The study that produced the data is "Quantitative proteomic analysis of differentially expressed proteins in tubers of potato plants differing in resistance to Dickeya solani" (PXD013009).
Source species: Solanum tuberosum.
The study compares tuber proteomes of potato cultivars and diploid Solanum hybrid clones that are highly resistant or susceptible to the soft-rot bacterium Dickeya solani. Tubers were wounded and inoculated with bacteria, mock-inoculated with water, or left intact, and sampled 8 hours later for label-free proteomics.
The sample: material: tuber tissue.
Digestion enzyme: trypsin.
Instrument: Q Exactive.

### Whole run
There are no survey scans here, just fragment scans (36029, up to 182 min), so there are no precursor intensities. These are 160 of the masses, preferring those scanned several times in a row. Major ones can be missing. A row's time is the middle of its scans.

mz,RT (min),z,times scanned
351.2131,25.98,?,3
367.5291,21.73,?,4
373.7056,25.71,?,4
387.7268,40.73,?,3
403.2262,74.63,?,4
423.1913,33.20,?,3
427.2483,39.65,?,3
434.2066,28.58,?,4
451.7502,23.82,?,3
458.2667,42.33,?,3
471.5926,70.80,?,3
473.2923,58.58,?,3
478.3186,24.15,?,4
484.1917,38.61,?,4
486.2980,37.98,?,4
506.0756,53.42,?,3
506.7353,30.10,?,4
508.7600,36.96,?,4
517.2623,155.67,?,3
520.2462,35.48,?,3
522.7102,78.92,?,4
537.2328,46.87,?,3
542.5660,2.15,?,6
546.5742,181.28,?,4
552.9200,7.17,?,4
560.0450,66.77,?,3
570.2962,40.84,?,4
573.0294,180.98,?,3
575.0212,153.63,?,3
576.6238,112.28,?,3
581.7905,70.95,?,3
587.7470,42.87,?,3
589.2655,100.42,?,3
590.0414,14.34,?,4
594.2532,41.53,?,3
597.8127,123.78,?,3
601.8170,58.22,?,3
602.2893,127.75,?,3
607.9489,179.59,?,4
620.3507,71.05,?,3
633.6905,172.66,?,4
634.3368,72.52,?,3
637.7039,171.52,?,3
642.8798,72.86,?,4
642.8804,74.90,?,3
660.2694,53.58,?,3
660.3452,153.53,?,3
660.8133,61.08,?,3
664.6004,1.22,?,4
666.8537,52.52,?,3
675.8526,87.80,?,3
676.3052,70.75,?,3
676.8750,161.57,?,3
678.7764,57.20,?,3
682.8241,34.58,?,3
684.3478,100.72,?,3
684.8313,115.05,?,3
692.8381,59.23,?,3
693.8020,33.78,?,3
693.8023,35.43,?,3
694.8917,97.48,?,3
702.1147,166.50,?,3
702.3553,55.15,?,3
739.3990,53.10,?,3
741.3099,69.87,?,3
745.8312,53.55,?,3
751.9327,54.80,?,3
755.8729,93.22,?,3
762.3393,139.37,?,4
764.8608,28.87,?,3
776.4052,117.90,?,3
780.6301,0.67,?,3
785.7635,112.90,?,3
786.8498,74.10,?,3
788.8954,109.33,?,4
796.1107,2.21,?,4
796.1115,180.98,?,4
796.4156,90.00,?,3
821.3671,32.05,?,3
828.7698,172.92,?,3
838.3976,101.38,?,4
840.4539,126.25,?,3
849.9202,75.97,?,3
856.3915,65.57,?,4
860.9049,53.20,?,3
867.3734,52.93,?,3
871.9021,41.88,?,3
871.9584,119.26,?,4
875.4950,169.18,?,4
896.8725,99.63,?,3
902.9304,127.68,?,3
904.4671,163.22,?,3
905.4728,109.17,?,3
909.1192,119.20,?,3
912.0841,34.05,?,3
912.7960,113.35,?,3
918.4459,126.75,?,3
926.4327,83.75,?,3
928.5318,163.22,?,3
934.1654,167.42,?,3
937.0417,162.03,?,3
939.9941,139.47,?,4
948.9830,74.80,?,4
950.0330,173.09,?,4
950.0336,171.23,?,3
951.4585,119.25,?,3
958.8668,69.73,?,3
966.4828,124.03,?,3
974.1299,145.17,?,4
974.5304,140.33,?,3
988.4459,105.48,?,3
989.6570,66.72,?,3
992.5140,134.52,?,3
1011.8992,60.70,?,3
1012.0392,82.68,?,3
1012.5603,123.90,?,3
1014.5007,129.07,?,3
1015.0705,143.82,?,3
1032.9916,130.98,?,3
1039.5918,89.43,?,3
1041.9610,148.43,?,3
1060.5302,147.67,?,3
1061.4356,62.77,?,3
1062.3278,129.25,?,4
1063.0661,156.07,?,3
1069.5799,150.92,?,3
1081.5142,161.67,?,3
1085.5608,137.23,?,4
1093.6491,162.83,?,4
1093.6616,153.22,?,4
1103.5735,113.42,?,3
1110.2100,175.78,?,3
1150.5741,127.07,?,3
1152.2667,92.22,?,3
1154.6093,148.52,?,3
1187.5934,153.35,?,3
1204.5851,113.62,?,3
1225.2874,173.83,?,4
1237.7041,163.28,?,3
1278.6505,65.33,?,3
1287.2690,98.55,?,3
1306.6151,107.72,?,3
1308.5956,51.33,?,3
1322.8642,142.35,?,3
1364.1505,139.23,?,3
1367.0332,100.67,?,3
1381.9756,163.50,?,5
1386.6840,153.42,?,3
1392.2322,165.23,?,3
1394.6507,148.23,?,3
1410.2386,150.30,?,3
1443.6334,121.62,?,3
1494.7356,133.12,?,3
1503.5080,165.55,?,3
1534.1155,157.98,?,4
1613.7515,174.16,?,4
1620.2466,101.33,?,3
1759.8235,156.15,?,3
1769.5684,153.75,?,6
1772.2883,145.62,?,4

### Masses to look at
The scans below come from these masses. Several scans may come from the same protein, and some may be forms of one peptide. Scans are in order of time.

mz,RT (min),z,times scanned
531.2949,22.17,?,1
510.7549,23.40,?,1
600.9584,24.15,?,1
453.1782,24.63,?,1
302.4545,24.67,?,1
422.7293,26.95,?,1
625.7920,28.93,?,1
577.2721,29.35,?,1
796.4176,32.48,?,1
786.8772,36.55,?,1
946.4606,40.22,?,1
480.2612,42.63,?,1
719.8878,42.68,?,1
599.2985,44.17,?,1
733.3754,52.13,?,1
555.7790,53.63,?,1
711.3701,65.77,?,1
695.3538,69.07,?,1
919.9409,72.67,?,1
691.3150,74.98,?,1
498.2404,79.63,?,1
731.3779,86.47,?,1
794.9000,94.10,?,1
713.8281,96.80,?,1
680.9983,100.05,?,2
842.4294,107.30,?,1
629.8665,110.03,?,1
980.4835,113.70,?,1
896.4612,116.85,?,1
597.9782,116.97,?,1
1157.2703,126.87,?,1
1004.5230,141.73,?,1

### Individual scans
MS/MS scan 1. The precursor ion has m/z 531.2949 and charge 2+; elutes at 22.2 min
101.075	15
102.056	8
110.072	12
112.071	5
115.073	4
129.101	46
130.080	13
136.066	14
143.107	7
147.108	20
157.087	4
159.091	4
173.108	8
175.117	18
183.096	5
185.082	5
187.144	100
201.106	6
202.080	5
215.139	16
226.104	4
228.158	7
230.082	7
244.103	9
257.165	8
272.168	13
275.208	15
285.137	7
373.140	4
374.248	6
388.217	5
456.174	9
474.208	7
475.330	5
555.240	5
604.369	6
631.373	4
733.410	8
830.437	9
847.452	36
Putative IDs:
  TLNEETVKK - 99%
Fragment matches:
- y2, 275.208
- y4, 475.330
- y5, 604.369
- y6, 733.410
- y7, 847.452
- b2, 215.139
- y1-H2O, 129.101
- y7-NH3, 830.437
- a2, 187.144
- imm. E, 102.056

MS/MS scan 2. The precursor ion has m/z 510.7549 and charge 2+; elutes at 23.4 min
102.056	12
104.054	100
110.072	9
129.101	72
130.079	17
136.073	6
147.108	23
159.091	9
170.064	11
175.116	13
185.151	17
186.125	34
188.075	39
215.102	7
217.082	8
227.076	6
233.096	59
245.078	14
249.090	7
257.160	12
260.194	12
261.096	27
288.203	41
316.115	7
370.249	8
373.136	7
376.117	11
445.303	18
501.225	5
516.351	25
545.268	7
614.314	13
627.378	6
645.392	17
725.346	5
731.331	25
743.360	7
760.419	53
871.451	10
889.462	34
Putative IDs:
  MEDEAGKLK - 99%
Fragment matches:
- y2, 260.194
- y5, 516.351
- y6, 645.392
- y7, 760.419
- y8, 889.462
- b3, 376.117
- y1-H2O, 129.101
- y6-H2O, 627.378
- y8-H2O, 871.451
- a2, 233.096
- GK internal, 186.125
- ED-CO internal, 217.082
- ED internal, 245.078
- AGK internal, 257.160
- DEA internal, 316.115
- DEAG internal, 373.136
- imm. E, 102.056
- imm. M, 104.054

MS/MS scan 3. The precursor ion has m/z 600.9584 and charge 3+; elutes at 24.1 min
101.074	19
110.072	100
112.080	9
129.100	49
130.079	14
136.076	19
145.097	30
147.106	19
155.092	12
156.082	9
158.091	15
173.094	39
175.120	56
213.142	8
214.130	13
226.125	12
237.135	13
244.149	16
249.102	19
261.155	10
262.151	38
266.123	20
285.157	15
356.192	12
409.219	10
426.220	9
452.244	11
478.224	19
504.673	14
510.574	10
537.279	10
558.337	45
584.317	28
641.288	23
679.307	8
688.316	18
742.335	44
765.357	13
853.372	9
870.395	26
Putative IDs:
  TAVHQLSGHQTYSESR - 99%
Fragment matches:
- y1, 175.120
- y2, 262.151
- y4, 478.224
- y5, 641.288
- y6, 742.335
- y7, 870.395
- y13++, 765.357
- y13+++, 510.574
- b2, 173.094
- b4, 409.219
- b5, 537.279
- y1-NH3, 158.091
- y7-NH3, 853.372
- y12-NH3++, 688.316
- a2, 145.097
- VH internal, 237.135
- HQ internal, 266.123
- imm. H, 110.072
- imm. Y, 136.076

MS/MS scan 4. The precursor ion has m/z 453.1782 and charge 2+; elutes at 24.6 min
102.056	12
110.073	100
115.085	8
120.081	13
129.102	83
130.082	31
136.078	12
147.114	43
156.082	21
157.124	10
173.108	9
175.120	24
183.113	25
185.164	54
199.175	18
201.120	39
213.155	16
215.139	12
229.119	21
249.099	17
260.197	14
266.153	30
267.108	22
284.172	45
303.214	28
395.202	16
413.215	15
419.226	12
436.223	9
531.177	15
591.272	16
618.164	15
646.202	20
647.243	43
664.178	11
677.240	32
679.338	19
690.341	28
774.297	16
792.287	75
Putative IDs:
  IDC(mmts)DEHK - 90%
Fragment matches:
- y1, 147.114
- y2, 284.172
- y3, 413.215
- y5, 677.240
- b2, 229.119
- y1-H2O, 129.102
- y3-H2O, 395.202
- imm. E, 102.056
- imm. H, 110.073

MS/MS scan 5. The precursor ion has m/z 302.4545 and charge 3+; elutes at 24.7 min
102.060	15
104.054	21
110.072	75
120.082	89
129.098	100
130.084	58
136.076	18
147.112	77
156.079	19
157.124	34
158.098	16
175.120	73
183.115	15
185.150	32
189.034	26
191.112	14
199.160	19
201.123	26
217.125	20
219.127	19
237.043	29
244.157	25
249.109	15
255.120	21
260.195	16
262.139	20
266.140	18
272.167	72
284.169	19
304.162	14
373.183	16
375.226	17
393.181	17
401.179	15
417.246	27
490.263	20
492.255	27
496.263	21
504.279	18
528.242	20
Putative IDs:
  IDC(mmts)DEHK - 90%
Fragment matches:
- y1, 147.112
- y2, 284.169
- y4, 528.242
- y1-NH3, 130.084
- a2, 201.123
- imm. H, 110.072

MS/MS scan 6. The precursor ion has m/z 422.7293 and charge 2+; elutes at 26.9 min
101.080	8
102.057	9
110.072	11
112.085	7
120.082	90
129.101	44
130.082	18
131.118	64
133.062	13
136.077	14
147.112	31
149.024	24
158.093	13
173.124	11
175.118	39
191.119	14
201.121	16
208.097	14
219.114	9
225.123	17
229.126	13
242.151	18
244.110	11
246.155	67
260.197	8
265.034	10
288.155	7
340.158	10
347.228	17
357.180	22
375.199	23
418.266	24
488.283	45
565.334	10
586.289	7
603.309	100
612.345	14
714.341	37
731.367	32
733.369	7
Putative IDs:
  LQDIEAR - 99%
Fragment matches:
- y1, 175.118
- y2, 246.155
- y3, 375.199
- y4, 488.283
- y5, 603.309
- y6, 731.367
- b2, 242.151
- b3, 357.180
- y1-NH3, 158.093
- y2-NH3, 229.126
- y5-NH3, 586.289
- y6-NH3, 714.341
- b2-NH3, 225.123
- imm. R-NH3, 112.085

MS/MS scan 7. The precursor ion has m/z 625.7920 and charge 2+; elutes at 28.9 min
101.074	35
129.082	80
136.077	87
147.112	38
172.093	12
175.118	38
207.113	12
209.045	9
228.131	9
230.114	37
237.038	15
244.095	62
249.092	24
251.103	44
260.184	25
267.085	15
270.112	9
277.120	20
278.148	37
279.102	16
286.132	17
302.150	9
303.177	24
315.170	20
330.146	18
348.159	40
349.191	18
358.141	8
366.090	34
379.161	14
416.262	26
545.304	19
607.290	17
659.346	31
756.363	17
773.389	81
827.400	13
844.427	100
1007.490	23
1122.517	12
Putative IDs:
  GADYANNEIQR - 99%
Fragment matches:
- y1, 175.118
- y2, 303.177
- y3, 416.262
- y4, 545.304
- y5, 659.346
- y6, 773.389
- y7, 844.427
- y8, 1007.490
- y9, 1122.517
- b3, 244.095
- y6-NH3, 756.363
- y7-NH3, 827.400
- imm. Y, 136.077

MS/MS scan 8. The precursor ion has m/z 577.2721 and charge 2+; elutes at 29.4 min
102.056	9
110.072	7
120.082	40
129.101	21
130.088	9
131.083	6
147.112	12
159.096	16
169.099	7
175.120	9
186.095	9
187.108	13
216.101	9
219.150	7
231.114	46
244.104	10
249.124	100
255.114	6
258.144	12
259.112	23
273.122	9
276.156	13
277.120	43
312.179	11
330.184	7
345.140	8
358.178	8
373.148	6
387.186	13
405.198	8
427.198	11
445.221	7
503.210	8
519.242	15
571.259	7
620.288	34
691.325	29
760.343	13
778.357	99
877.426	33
Putative IDs:
  EFVSATNEEK - 99%
Fragment matches:
- y1, 147.112
- y2, 276.156
- y3, 405.198
- y4, 519.242
- y5, 620.288
- y6, 691.325
- y7, 778.357
- y8, 877.426
- b2, 277.120
- y1-H2O, 129.101
- y1-NH3, 130.088
- y2-H2O, 258.144
- y3-H2O, 387.186
- y7-H2O, 760.343
- b3-H2O, 358.178
- a1, 102.056
- a2, 249.124
- VS-H2O internal, 169.099
- VS internal, 187.108
- TNE internal, 345.140
- imm. F, 120.082

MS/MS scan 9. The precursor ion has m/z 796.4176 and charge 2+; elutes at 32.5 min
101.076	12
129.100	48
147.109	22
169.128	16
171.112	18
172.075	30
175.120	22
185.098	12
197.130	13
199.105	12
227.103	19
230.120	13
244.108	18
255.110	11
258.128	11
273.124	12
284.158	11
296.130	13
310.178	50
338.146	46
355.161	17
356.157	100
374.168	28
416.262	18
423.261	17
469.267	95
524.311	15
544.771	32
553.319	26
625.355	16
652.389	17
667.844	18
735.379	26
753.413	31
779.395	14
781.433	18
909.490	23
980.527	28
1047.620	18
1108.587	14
Putative IDs:
  VASPEQAQEVHAAVR - 90%
Fragment matches:
- y1, 175.120
- y4, 416.262
- y5, 553.319
- y6, 652.389
- y7, 781.433
- y8, 909.490
- y9, 980.527
- y10, 1108.587
- y12++, 667.844
- b2, 171.112
- PEQ internal, 355.161

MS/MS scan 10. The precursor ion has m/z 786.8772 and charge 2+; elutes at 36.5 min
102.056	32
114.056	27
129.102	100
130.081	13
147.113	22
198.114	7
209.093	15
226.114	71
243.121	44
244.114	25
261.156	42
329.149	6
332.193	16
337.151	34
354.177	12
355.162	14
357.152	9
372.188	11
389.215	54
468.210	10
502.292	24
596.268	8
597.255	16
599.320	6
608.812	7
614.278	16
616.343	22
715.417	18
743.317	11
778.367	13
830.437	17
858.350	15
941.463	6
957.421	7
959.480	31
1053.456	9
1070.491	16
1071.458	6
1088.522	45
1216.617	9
Putative IDs:
  (ac)-AENKEEDVNLGANK - 99%
Fragment matches:
- y1, 147.113
- y2, 261.156
- y3, 332.193
- y4, 389.215
- y6, 616.343
- y7, 715.417
- y8, 830.437
- y9, 959.480
- y10, 1088.522
- y11, 1216.617
- y11++, 608.812
- b1, 114.056
- b5, 614.278
- b6, 743.317
- b7, 858.350
- b8, 957.421
- b9, 1071.458
- y1-H2O, 129.102
- y4-NH3, 372.188
- y6-NH3, 599.320
- y9-H2O, 941.463
- b4-NH3, 468.210
- b5-H2O, 596.268
- b5-NH3, 597.255
- b9-H2O, 1053.456
- a3, 329.149
- prec-NH3++, 778.367
- imm. E, 102.056

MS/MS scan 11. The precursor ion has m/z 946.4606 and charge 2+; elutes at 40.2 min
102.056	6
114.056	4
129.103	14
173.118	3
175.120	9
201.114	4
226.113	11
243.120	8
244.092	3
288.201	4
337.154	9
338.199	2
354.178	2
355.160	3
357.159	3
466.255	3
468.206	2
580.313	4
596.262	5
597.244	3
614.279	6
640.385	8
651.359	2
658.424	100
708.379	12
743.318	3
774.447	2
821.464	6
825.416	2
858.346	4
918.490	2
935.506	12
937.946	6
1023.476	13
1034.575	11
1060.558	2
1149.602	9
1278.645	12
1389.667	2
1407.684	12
Against scan 10, this peptide measures about 319.17 Da heavier. Shared peaks include that scan's b1, b5, b6 and b7. Moved by the same mass: scan 10's y3 to 651.359 (y5 here), y4 to 708.379 (y6 here), y6 to 935.506 (y8 here), y7 to 1034.575 (y9 here), y8 to 1149.602 (y10 here).
Putative IDs:
  (ac)-AENKEEDVNLGANKYR - 99%
Fragment matches:
- y1, 175.120
- y5, 651.359
- y6, 708.379
- y7, 821.464
- y8, 935.506
- y9, 1034.575
- y10, 1149.602
- y11, 1278.645
- y12, 1407.684
- y14++, 825.416
- b1, 114.056
- b5, 614.279
- b6, 743.318
- b7, 858.346
- y12-H2O, 1389.667
- b4-NH3, 468.206
- b5-H2O, 596.262
- prec-NH3++, 937.946
- imm. E, 102.056

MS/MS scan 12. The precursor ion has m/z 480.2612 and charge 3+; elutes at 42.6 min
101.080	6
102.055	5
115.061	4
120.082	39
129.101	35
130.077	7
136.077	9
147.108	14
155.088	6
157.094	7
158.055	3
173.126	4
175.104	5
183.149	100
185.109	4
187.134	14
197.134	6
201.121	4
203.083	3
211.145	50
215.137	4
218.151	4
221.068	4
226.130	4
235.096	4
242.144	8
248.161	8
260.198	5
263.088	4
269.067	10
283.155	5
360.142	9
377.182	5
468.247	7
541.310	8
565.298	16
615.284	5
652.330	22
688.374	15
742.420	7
Putative IDs:
  LKGGANFVSPGYTK - 90%
Fragment matches:
- y2, 248.161
- y4, 468.247
- y5, 565.298
- y5++, 283.155
- y6, 652.330
- b6, 541.310
- b7, 688.374
- y1-H2O, 129.101
- imm. F, 120.082
- imm. Y, 136.077

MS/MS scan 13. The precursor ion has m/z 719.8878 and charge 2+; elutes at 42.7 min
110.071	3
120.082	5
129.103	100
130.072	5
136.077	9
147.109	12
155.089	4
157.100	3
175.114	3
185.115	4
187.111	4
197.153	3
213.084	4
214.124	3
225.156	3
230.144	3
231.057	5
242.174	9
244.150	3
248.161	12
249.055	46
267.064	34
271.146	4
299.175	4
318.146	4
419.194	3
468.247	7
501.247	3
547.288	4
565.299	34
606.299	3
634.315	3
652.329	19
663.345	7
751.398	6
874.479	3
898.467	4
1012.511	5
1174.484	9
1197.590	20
Same neutral mass as scan 12, in a different charge state and at about the same time. The peaks in common include scan 12's y2, y4, y5 and y6.
Putative IDs:
  LKGGANFVSPGYTK - 99%
Fragment matches:
- y2, 248.161
- y4, 468.247
- y5, 565.299
- y6, 652.329
- y7, 751.398
- y8, 898.467
- y9, 1012.511
- y12, 1197.590
- y13++, 663.345
- b9, 874.479
- y1-H2O, 129.103
- y5-H2O, 547.288
- y6-H2O, 634.315
- PGY internal, 318.146
- PGYT internal, 419.194
- imm. F, 120.082
- imm. Y, 136.077

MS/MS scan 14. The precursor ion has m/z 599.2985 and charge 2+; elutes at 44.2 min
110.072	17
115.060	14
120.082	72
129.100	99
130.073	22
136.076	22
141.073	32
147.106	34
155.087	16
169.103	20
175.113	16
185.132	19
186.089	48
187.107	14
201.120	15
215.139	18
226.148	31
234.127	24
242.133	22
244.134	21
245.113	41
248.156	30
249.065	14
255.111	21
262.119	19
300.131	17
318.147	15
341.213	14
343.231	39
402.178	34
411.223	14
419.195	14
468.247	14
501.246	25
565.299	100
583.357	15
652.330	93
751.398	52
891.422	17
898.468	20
Relative to scan 13, this peptide measures about 241.18 Da lighter. Recurring here: scan 13's y4, y5, y6, y7 and y8.
Putative IDs:
  GGANFVSPGYTK - 99%
Fragment matches:
- y3, 411.223
- y4, 468.247
- y5, 565.299
- y6, 652.330
- y7, 751.398
- y8, 898.468
- b3, 186.089
- b4, 300.131
- VS internal, 187.107
- NF internal, 262.119
- PGY internal, 318.147
- PGYT internal, 419.195
- imm. F, 120.082
- imm. Y, 136.076

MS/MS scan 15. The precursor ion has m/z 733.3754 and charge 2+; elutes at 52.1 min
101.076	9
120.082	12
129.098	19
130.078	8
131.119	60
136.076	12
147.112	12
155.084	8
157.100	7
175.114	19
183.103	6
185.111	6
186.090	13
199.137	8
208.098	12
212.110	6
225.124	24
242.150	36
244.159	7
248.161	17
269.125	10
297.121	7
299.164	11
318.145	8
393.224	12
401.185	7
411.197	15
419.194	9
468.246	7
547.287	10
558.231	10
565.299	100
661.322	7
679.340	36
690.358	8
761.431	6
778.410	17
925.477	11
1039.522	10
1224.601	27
Putative IDs:
  LQGGANFVNPGYTK - 99%
Fragment matches:
- y1, 147.112
- y2, 248.161
- y4, 468.246
- y5, 565.299
- y6, 679.340
- y7, 778.410
- y8, 925.477
- y9, 1039.522
- y12, 1224.601
- b2, 242.150
- y5-H2O, 547.287
- b2-NH3, 225.124
- NPG internal, 269.125
- PGY internal, 318.145
- PGYT internal, 419.194
- imm. F, 120.082
- imm. Y, 136.076

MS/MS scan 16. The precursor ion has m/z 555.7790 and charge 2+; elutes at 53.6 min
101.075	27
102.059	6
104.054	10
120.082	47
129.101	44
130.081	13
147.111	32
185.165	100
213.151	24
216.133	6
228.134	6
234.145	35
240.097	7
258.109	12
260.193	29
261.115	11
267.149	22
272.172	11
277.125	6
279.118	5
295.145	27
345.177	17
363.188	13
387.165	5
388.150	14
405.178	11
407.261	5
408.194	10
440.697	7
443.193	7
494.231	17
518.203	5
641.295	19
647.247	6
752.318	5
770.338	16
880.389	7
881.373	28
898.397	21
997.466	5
Putative IDs:
  LVQEFMESK - 99%
Fragment matches:
- y1, 147.111
- y2, 234.145
- y3, 363.188
- y4, 494.231
- y5, 641.295
- y6, 770.338
- y7, 898.397
- y8, 997.466
- y1-H2O, 129.101
- y2-H2O, 216.133
- y3-H2O, 345.177
- y7-H2O, 880.389
- y7-NH3, 881.373
- y7-H2O++, 440.697
- a2, 185.165
- VQ internal, 228.134
- QE-H2O internal, 240.097
- QE internal, 258.109
- FM internal, 279.118
- QEF-H2O internal, 387.165
- QEF internal, 405.178
- imm. M, 104.054
- imm. F, 120.082

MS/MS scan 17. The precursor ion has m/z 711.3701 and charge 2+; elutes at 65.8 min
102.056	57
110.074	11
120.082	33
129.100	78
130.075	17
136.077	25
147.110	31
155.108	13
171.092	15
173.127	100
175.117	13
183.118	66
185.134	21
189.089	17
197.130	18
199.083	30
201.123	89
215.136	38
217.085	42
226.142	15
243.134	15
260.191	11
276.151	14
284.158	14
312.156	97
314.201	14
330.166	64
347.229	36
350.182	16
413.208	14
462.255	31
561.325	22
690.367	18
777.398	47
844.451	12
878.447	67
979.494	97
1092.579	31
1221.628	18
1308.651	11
Putative IDs:
  LSELTTSEVDSLK - 99%
Fragment matches:
- y1, 147.110
- y3, 347.229
- y4, 462.255
- y5, 561.325
- y6, 690.367
- y7, 777.398
- y8, 878.447
- y9, 979.494
- y10, 1092.579
- y11, 1221.628
- y12, 1308.651
- b2, 201.123
- b3, 330.166
- b3-H2O, 312.156
- a2, 173.127
- TS internal, 189.089
- EL internal, 243.134
- imm. E, 102.056

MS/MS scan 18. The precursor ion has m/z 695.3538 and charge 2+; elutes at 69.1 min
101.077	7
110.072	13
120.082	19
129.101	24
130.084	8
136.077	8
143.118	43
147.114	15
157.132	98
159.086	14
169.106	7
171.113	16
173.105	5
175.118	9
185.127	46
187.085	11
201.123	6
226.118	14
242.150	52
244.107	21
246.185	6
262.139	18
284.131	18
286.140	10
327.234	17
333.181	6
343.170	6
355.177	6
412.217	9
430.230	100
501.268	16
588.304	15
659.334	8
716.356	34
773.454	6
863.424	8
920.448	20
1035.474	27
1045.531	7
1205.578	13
Putative IDs:
  AIGIDGFGASAPADK - 99%
Fragment matches:
- y1, 147.114
- y2, 262.139
- y3, 333.181
- y4, 430.230
- y5, 501.268
- y6, 588.304
- y7, 659.334
- y8, 716.356
- y9, 863.424
- y10, 920.448
- y11, 1035.474
- y13, 1205.578
- b2, 185.127
- b3, 242.150
- y1-H2O, 129.101
- y1-NH3, 130.084
- y4-H2O, 412.217
- a2, 157.132
- IG-CO internal, 143.118
- IG internal, 171.113
- GID internal, 286.140
- imm. F, 120.082

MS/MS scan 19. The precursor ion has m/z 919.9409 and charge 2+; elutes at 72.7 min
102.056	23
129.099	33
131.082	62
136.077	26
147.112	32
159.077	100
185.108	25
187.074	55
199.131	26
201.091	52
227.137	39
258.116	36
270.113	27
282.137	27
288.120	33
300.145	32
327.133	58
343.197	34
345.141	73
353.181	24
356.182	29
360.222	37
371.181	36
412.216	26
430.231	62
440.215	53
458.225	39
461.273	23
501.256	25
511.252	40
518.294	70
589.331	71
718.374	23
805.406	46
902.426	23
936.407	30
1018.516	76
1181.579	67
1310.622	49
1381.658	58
Putative IDs:
  SAEGLAEYVNSEAGTNVK - 99%
Fragment matches:
- y1, 147.112
- y3, 360.222
- y4, 461.273
- y5, 518.294
- y6, 589.331
- y7, 718.374
- y8, 805.406
- y10, 1018.516
- y11, 1181.579
- y12, 1310.622
- y13, 1381.658
- b2, 159.077
- b3, 288.120
- b4, 345.141
- b5, 458.225
- y3-NH3, 343.197
- b4-H2O, 327.133
- b5-H2O, 440.215
- b6-H2O, 511.252
- b9-H2O, 902.426
- a2, 131.082
- a5, 430.231
- imm. E, 102.056
- imm. Y, 136.077

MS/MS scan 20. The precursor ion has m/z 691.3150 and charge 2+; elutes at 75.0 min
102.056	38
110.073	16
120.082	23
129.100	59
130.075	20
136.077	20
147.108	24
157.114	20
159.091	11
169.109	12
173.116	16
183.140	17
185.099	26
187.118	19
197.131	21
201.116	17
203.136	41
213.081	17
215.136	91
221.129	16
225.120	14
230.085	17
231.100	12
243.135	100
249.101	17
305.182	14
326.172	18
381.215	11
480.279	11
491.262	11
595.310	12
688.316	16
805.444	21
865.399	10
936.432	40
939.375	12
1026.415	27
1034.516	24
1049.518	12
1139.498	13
Putative IDs:
  IEISGQNC(mmts)WTGK - 90%
Fragment matches:
- y3, 305.182
- y4, 491.262
- y8, 939.375
- y9, 1026.415
- y10, 1139.498
- b2, 243.135
- imm. E, 102.056
- imm. W, 159.091

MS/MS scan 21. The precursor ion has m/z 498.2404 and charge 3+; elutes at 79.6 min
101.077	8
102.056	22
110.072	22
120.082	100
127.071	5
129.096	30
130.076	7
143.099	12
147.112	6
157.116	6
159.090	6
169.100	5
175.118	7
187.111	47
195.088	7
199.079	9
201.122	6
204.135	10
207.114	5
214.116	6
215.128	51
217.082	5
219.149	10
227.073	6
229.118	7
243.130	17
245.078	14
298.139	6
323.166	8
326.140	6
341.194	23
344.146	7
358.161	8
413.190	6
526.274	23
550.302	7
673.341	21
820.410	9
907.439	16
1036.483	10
Putative IDs:
  LEDVESFFGQHGK - 99%
Fragment matches:
- y1, 147.112
- y2, 204.135
- y3, 341.194
- y5, 526.274
- y6, 673.341
- y7, 820.410
- y8, 907.439
- y9, 1036.483
- b2, 243.130
- b3, 358.161
- y2-NH3, 187.111
- HG internal, 195.088
- VE-CO internal, 201.122
- ES internal, 217.082
- VE internal, 229.118
- ED internal, 245.078
- EDV internal, 344.146
- imm. E, 102.056
- imm. H, 110.072
- imm. F, 120.082

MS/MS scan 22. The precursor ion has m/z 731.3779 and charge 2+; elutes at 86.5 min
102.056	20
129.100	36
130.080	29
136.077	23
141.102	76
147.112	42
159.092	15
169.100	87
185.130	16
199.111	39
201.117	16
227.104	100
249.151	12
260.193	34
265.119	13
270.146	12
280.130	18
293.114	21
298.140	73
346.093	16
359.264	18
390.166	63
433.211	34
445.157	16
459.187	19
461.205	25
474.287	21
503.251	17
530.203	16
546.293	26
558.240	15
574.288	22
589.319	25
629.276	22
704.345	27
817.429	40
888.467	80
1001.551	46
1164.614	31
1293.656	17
Putative IDs:
  APEYLALDDDVIK - 99%
Fragment matches:
- y1, 147.112
- y2, 260.193
- y3, 359.264
- y4, 474.287
- y5, 589.319
- y6, 704.345
- y7, 817.429
- y8, 888.467
- y9, 1001.551
- y10, 1164.614
- y11, 1293.656
- b2, 169.100
- b3, 298.140
- b4, 461.205
- b5, 574.288
- y1-H2O, 129.100
- b3-H2O, 280.130
- a2, 141.102
- a3, 270.146
- a4, 433.211
- a5, 546.293
- LA internal, 185.130
- PE internal, 227.104
- EY-CO internal, 265.119
- EY internal, 293.114
- PEY internal, 390.166
- DDDV internal, 445.157
- PEYL internal, 503.251
- imm. E, 102.056
- imm. Y, 136.077

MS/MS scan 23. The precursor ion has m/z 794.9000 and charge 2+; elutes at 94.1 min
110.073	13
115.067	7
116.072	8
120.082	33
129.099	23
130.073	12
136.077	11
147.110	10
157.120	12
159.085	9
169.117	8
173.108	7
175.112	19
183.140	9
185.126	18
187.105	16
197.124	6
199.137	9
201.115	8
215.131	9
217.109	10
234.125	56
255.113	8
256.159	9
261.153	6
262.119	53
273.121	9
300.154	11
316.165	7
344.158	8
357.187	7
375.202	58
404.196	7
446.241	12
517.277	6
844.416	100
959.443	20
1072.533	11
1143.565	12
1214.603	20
Putative IDs:
  NFIAALDPVTGDAER - 99%
Fragment matches:
- y8, 844.416
- y9, 959.443
- y10, 1072.533
- y11, 1143.565
- b2, 262.119
- b3, 375.202
- b4, 446.241
- b5, 517.277
- b12, 1214.603
- b3-H2O, 357.187
- a2, 234.125
- ALD internal, 300.154
- imm. F, 120.082

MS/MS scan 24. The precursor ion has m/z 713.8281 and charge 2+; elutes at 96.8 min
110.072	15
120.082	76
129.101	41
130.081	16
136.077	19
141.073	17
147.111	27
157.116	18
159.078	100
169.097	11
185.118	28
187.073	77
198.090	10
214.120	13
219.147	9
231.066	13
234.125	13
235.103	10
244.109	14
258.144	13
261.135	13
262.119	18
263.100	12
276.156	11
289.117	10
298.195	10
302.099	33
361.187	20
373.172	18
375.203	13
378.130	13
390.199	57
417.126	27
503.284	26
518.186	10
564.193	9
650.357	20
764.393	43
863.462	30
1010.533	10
Putative IDs:
  DADDFVNFINEK - 99%
Fragment matches:
- y1, 147.111
- y2, 276.156
- y3, 390.199
- y4, 503.284
- y5, 650.357
- y6, 764.393
- y7, 863.462
- y8, 1010.533
- b2, 187.073
- b3, 302.099
- b4, 417.126
- b5, 564.193
- y1-H2O, 129.101
- y2-H2O, 258.144
- y3-NH3, 373.172
- a2, 159.078
- VN internal, 214.120
- NF-CO internal, 234.125
- NF internal, 262.119
- FVN internal, 361.187
- NFI internal, 375.203
- DDF internal, 378.130
- imm. F, 120.082

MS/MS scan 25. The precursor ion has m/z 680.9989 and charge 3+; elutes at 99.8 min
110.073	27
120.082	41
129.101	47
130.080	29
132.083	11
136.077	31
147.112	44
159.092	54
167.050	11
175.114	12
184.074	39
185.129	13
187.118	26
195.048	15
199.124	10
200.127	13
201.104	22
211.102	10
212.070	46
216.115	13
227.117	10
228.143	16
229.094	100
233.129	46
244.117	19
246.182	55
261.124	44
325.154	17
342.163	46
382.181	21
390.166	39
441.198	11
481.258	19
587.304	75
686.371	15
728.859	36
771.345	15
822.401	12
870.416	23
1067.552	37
Putative IDs:
  NNLGWPYEPFHVPEDVK - 90%
Fragment matches:
- y1, 147.112
- y2, 246.182
- y5, 587.304
- y6, 686.371
- y9, 1067.552
- y12++, 728.859
- b2, 229.094
- y1-H2O, 129.101
- b2-NH3, 212.070
- b3-NH3, 325.154
- PY-CO internal, 233.129
- PY internal, 261.124
- PYE internal, 390.166
- VPED internal, 441.198
- PFHV internal, 481.258
- PYEPFH internal, 771.345
- imm. H, 110.073
- imm. F, 120.082
- imm. Y, 136.077
- imm. W, 159.092

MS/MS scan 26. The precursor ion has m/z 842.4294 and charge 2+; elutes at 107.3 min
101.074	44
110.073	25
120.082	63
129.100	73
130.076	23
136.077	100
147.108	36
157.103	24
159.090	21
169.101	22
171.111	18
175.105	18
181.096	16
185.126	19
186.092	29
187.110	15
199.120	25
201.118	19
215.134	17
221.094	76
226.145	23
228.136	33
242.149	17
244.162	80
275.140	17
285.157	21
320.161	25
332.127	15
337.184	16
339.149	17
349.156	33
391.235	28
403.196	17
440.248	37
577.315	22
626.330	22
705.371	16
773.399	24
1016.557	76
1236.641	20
Putative IDs:
  YGVQGYPTIQWFPK - 99%
Fragment matches:
- y2, 244.162
- y3, 391.235
- y4, 577.315
- y5, 705.371
- y8, 1016.557
- y10, 1236.641
- b2, 221.094
- b3, 320.161
- VQ internal, 228.136
- IQ internal, 242.149
- GVQ internal, 285.157
- PTIQ internal, 440.248
- PTIQW internal, 626.330
- PTIQWF internal, 773.399
- imm. F, 120.082
- imm. Y, 136.077
- imm. W, 159.090

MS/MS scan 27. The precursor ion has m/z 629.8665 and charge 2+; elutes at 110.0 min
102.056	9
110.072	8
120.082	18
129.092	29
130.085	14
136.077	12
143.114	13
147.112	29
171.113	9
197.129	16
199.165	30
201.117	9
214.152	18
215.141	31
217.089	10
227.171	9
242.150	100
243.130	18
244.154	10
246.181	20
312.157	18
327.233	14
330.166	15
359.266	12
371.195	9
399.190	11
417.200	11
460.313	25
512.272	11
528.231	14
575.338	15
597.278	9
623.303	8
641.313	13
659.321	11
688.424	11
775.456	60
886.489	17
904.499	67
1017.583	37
Putative IDs:
  AGIIESLDTLVK - 99%
Fragment matches:
- y1, 147.112
- y2, 246.181
- y3, 359.266
- y4, 460.313
- y5, 575.338
- y6, 688.424
- y7, 775.456
- y8, 904.499
- y9, 1017.583
- b3, 242.150
- y1-NH3, 130.085
- y8-H2O, 886.489
- a3, 214.152
- GI internal, 171.113
- TL-H2O internal, 197.129
- TL internal, 215.141
- IES-H2O internal, 312.157
- IES internal, 330.166
- SLDT internal, 417.200
- imm. E, 102.056

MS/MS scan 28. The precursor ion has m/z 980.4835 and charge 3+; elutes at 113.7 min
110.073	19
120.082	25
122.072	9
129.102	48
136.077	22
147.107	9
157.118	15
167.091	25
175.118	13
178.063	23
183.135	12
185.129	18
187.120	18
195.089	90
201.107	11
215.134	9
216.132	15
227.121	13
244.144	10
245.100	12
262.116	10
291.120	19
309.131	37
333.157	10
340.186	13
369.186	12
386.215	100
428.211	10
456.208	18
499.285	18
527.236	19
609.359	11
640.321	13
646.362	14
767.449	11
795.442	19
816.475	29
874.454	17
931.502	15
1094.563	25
Putative IDs:
  GHNFALNATFDEIEASKYDGLFIPGGR - 90%
Fragment matches:
- y1, 175.118
- y4, 386.215
- y6, 646.362
- y8, 816.475
- y9, 931.502
- y10, 1094.563
- b2, 195.089
- b3, 309.131
- b5, 527.236
- b6, 640.321
- y4-NH3, 369.186
- b3-H2O, 291.120
- a2, 167.091
- AL internal, 185.129
- NFA internal, 333.157
- imm. H, 110.073
- imm. F, 120.082
- imm. Y, 136.077

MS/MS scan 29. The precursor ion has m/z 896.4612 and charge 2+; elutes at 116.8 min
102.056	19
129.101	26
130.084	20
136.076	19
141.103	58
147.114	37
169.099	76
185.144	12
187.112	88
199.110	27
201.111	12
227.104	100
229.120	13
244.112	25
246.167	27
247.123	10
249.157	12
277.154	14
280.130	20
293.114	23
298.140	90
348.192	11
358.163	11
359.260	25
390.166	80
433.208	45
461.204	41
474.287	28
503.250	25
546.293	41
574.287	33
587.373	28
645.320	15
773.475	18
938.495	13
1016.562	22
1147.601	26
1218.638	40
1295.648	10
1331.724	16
Putative IDs:
  APEYLAMNESVLDLVK - 99%
Fragment matches:
- y1, 147.114
- y3, 359.260
- y4, 474.287
- y5, 587.373
- y7, 773.475
- y9, 1016.562
- y10, 1147.601
- y11, 1218.638
- y12, 1331.724
- b2, 169.099
- b3, 298.140
- b4, 461.204
- b5, 574.287
- b6, 645.320
- y1-H2O, 129.101
- y1-NH3, 130.084
- b3-H2O, 280.130
- a2, 141.103
- a4, 433.208
- a5, 546.293
- PE internal, 227.104
- LD internal, 229.120
- YL-CO internal, 249.157
- YL internal, 277.154
- EY internal, 293.114
- YLA internal, 348.192
- PEY internal, 390.166
- PEYL internal, 503.250
- imm. E, 102.056
- imm. Y, 136.076

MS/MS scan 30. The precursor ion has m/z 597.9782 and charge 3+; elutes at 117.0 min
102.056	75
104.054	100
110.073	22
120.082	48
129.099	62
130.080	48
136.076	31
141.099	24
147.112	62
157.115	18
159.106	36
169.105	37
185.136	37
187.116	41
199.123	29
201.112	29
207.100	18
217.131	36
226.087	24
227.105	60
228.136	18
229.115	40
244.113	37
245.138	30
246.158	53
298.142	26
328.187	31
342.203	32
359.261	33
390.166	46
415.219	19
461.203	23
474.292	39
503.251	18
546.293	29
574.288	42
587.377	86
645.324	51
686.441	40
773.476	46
Same neutral mass as scan 29, at another charge and at about the same time. The peaks in common include scan 29's b4, b5, b6, y1, y3, y4, y5 and y7.
Putative IDs:
  APEYLAMNESVLDLVK - 99%
Fragment matches:
- y1, 147.112
- y3, 359.261
- y4, 474.292
- y5, 587.377
- y6, 686.441
- y7, 773.476
- b3, 298.142
- b4, 461.203
- b5, 574.288
- b6, 645.324
- a5, 546.293
- VLD internal, 328.187
- LDL internal, 342.203
- PEY internal, 390.166
- SVLD internal, 415.219
- PEYL internal, 503.251
- imm. E, 102.056
- imm. M, 104.054
- imm. Y, 136.076

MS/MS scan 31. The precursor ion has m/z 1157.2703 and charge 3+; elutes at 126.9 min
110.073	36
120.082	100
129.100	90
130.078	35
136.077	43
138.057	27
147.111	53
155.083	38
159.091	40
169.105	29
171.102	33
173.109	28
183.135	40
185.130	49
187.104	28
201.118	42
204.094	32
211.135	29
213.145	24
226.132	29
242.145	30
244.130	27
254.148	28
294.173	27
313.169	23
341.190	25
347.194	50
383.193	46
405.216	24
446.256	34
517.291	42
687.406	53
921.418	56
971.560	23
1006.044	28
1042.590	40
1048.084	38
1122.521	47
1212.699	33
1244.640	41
Putative IDs:
  IPGHPENFETPGVEVTTGPLGQGIANAVGLAVAEK - 90%
Fragment matches:
- y1, 147.111
- y3, 347.194
- y4, 446.256
- y5, 517.291
- y7, 687.406
- y10, 971.560
- y11, 1042.590
- y13, 1212.699
- y22++, 1048.084
- b10, 1122.521
- PGV internal, 254.148
- PGVE internal, 383.193
- imm. H, 110.073
- imm. F, 120.082

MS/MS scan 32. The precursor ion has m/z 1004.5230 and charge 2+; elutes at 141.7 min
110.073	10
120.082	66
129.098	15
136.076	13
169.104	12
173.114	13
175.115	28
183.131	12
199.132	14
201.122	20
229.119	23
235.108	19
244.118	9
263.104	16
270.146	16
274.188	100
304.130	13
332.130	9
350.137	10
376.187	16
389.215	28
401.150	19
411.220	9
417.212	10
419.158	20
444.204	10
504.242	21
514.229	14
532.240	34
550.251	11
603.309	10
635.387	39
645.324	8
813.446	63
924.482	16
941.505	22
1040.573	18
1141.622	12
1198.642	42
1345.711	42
Putative IDs:
  IDFSSIFGTVQPIVDDVR - 99%
Fragment matches:
- y2, 274.188
- y3, 389.215
- y4, 504.242
- y5, 603.309
- y7, 813.446
- y8, 941.505
- y9, 1040.573
- y10, 1141.622
- y11, 1198.642
- y12, 1345.711
- b2, 229.119
- b3, 376.187
- b5, 550.251
- y8-NH3, 924.482
- b5-H2O, 532.240
- b6-H2O, 645.324
- a2, 201.122
- FS internal, 235.108
- DF internal, 263.104
- DFS internal, 350.137
- imm. F, 120.082

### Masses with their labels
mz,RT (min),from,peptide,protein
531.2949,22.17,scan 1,TLNEETVKK,La protein 1 (A0ABQ7U6C9)
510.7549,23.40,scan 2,MEDEAGKLK,protein disulfide-isomerase (M0ZSL7)
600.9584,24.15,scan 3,TAVHQLSGHQTYSESR,DJ-1/PfpI domain-containing protein (A0ABQ7VRV0)
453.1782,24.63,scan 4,IDC(mmts)DEHK,protein disulfide-isomerase (M0ZSL7)
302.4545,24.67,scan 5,IDC(mmts)DEHK,protein disulfide-isomerase (M0ZSL7)
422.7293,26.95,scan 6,LQDIEAR,Histidinol dehydrogenase (A0ABQ7VS44)
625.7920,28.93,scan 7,GADYANNEIQR,protein disulfide-isomerase (M0ZSL7)
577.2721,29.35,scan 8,EFVSATNEEK,protein disulfide-isomerase (M0ZSL7)
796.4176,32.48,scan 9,VASPEQAQEVHAAVR,"Triosephosphate isomerase, chloroplastic (A0ABQ7WE99)"
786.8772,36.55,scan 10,(ac)-AENKEEDVNLGANK,MIP1
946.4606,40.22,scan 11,(ac)-AENKEEDVNLGANKYR,MIP1
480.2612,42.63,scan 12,LKGGANFVSPGYTK,MIP1
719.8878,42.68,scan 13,LKGGANFVSPGYTK,MIP1
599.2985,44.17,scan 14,GGANFVSPGYTK,MIP1
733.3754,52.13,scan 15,LQGGANFVNPGYTK,a variant or close relative of MIP1
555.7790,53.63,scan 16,LVQEFMESK,DJ-1/PfpI domain-containing protein (A0ABQ7VRV0)
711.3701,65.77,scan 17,LSELTTSEVDSLK,Histidinol dehydrogenase (A0ABQ7VS44)
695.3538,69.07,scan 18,AIGIDGFGASAPADK,"Transketolase, chloroplastic (Q43848)"
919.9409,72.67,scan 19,SAEGLAEYVNSEAGTNVK,protein disulfide-isomerase (M0ZSL7)
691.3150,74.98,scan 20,IEISGQNC(mmts)WTGK,"Triosephosphate isomerase, chloroplastic (A0ABQ7WE99)"
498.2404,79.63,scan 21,LEDVESFFGQHGK,La protein 1 (A0ABQ7U6C9)
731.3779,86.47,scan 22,APEYLALDDDVIK,DJ-1/PfpI domain-containing protein (A0ABQ7VRV0)
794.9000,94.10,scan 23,NFIAALDPVTGDAER,La protein 1 (A0ABQ7U6C9)
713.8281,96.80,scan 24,DADDFVNFINEK,a variant or close relative of protein disulfide-isomerase (M0ZSL7)
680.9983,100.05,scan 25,NNLGWPYEPFHVPEDVK,"Transketolase, chloroplastic (Q43848)"
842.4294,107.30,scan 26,YGVQGYPTIQWFPK,protein disulfide-isomerase (M0ZSL7)
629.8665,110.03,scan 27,AGIIESLDTLVK,protein disulfide-isomerase (M0ZSL7)
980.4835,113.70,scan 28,GHNFALNATFDEIEASKYDGLFIPGGR,DJ-1/PfpI domain-containing protein (A0ABQ7VRV0)
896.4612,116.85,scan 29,APEYLAMNESVLDLVK,DJ-1/PfpI domain-containing protein (A0ABQ7VRV0)
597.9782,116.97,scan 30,APEYLAMNESVLDLVK,DJ-1/PfpI domain-containing protein (A0ABQ7VRV0)
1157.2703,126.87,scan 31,IPGHPENFETPGVEVTTGPLGQGIANAVGLAVAEK,"Transketolase, chloroplastic (Q43848)"
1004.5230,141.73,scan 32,IDFSSIFGTVQPIVDDVR,Histidinol dehydrogenase (A0ABQ7VS44)

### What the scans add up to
- Scans 1, 21 and 23: 3 peptides of La protein 1 (KY290_035540, A0ABQ7U6C9). These scans cover residues 4-12, 128-140 and 404-418 of its 471 residues.
- Scans 2, 4, 5, 7, 8, 19, 24, 26 and 27: 8 peptides of protein disulfide-isomerase (LOC102601464, M0ZSL7) or of its close relatives.
- Scans 3, 16, 22, 28, 29 and 30: 5 peptides of DJ-1/PfpI domain-containing protein (KY290_014772, A0ABQ7VRV0). These scans cover residues 49-107 and 285-306 of its 388 residues.
- Scans 6, 17 and 32: 3 peptides of Histidinol dehydrogenase (KY290_014368, A0ABQ7VS44). These scans cover residues 53-65, 70-87 and 473-479 of its 485 residues.
- Scans 9 and 20: 2 peptides of Triosephosphate isomerase, chloroplastic (KY290_005473, A0ABQ7WE99). These scans cover residues 123-134 and 239-253 of its 319 residues.
- Scans 10, 11, 12, 13, 14 and 15: 5 peptides of Major intrinsic protein 1 (MIP1, D2U790) or of its close relatives.
- Scans 18, 25 and 31: 3 peptides of Transketolase, chloroplastic (Q43848). These scans cover residues 175-209, 354-370 and 707-721 of its 741 residues.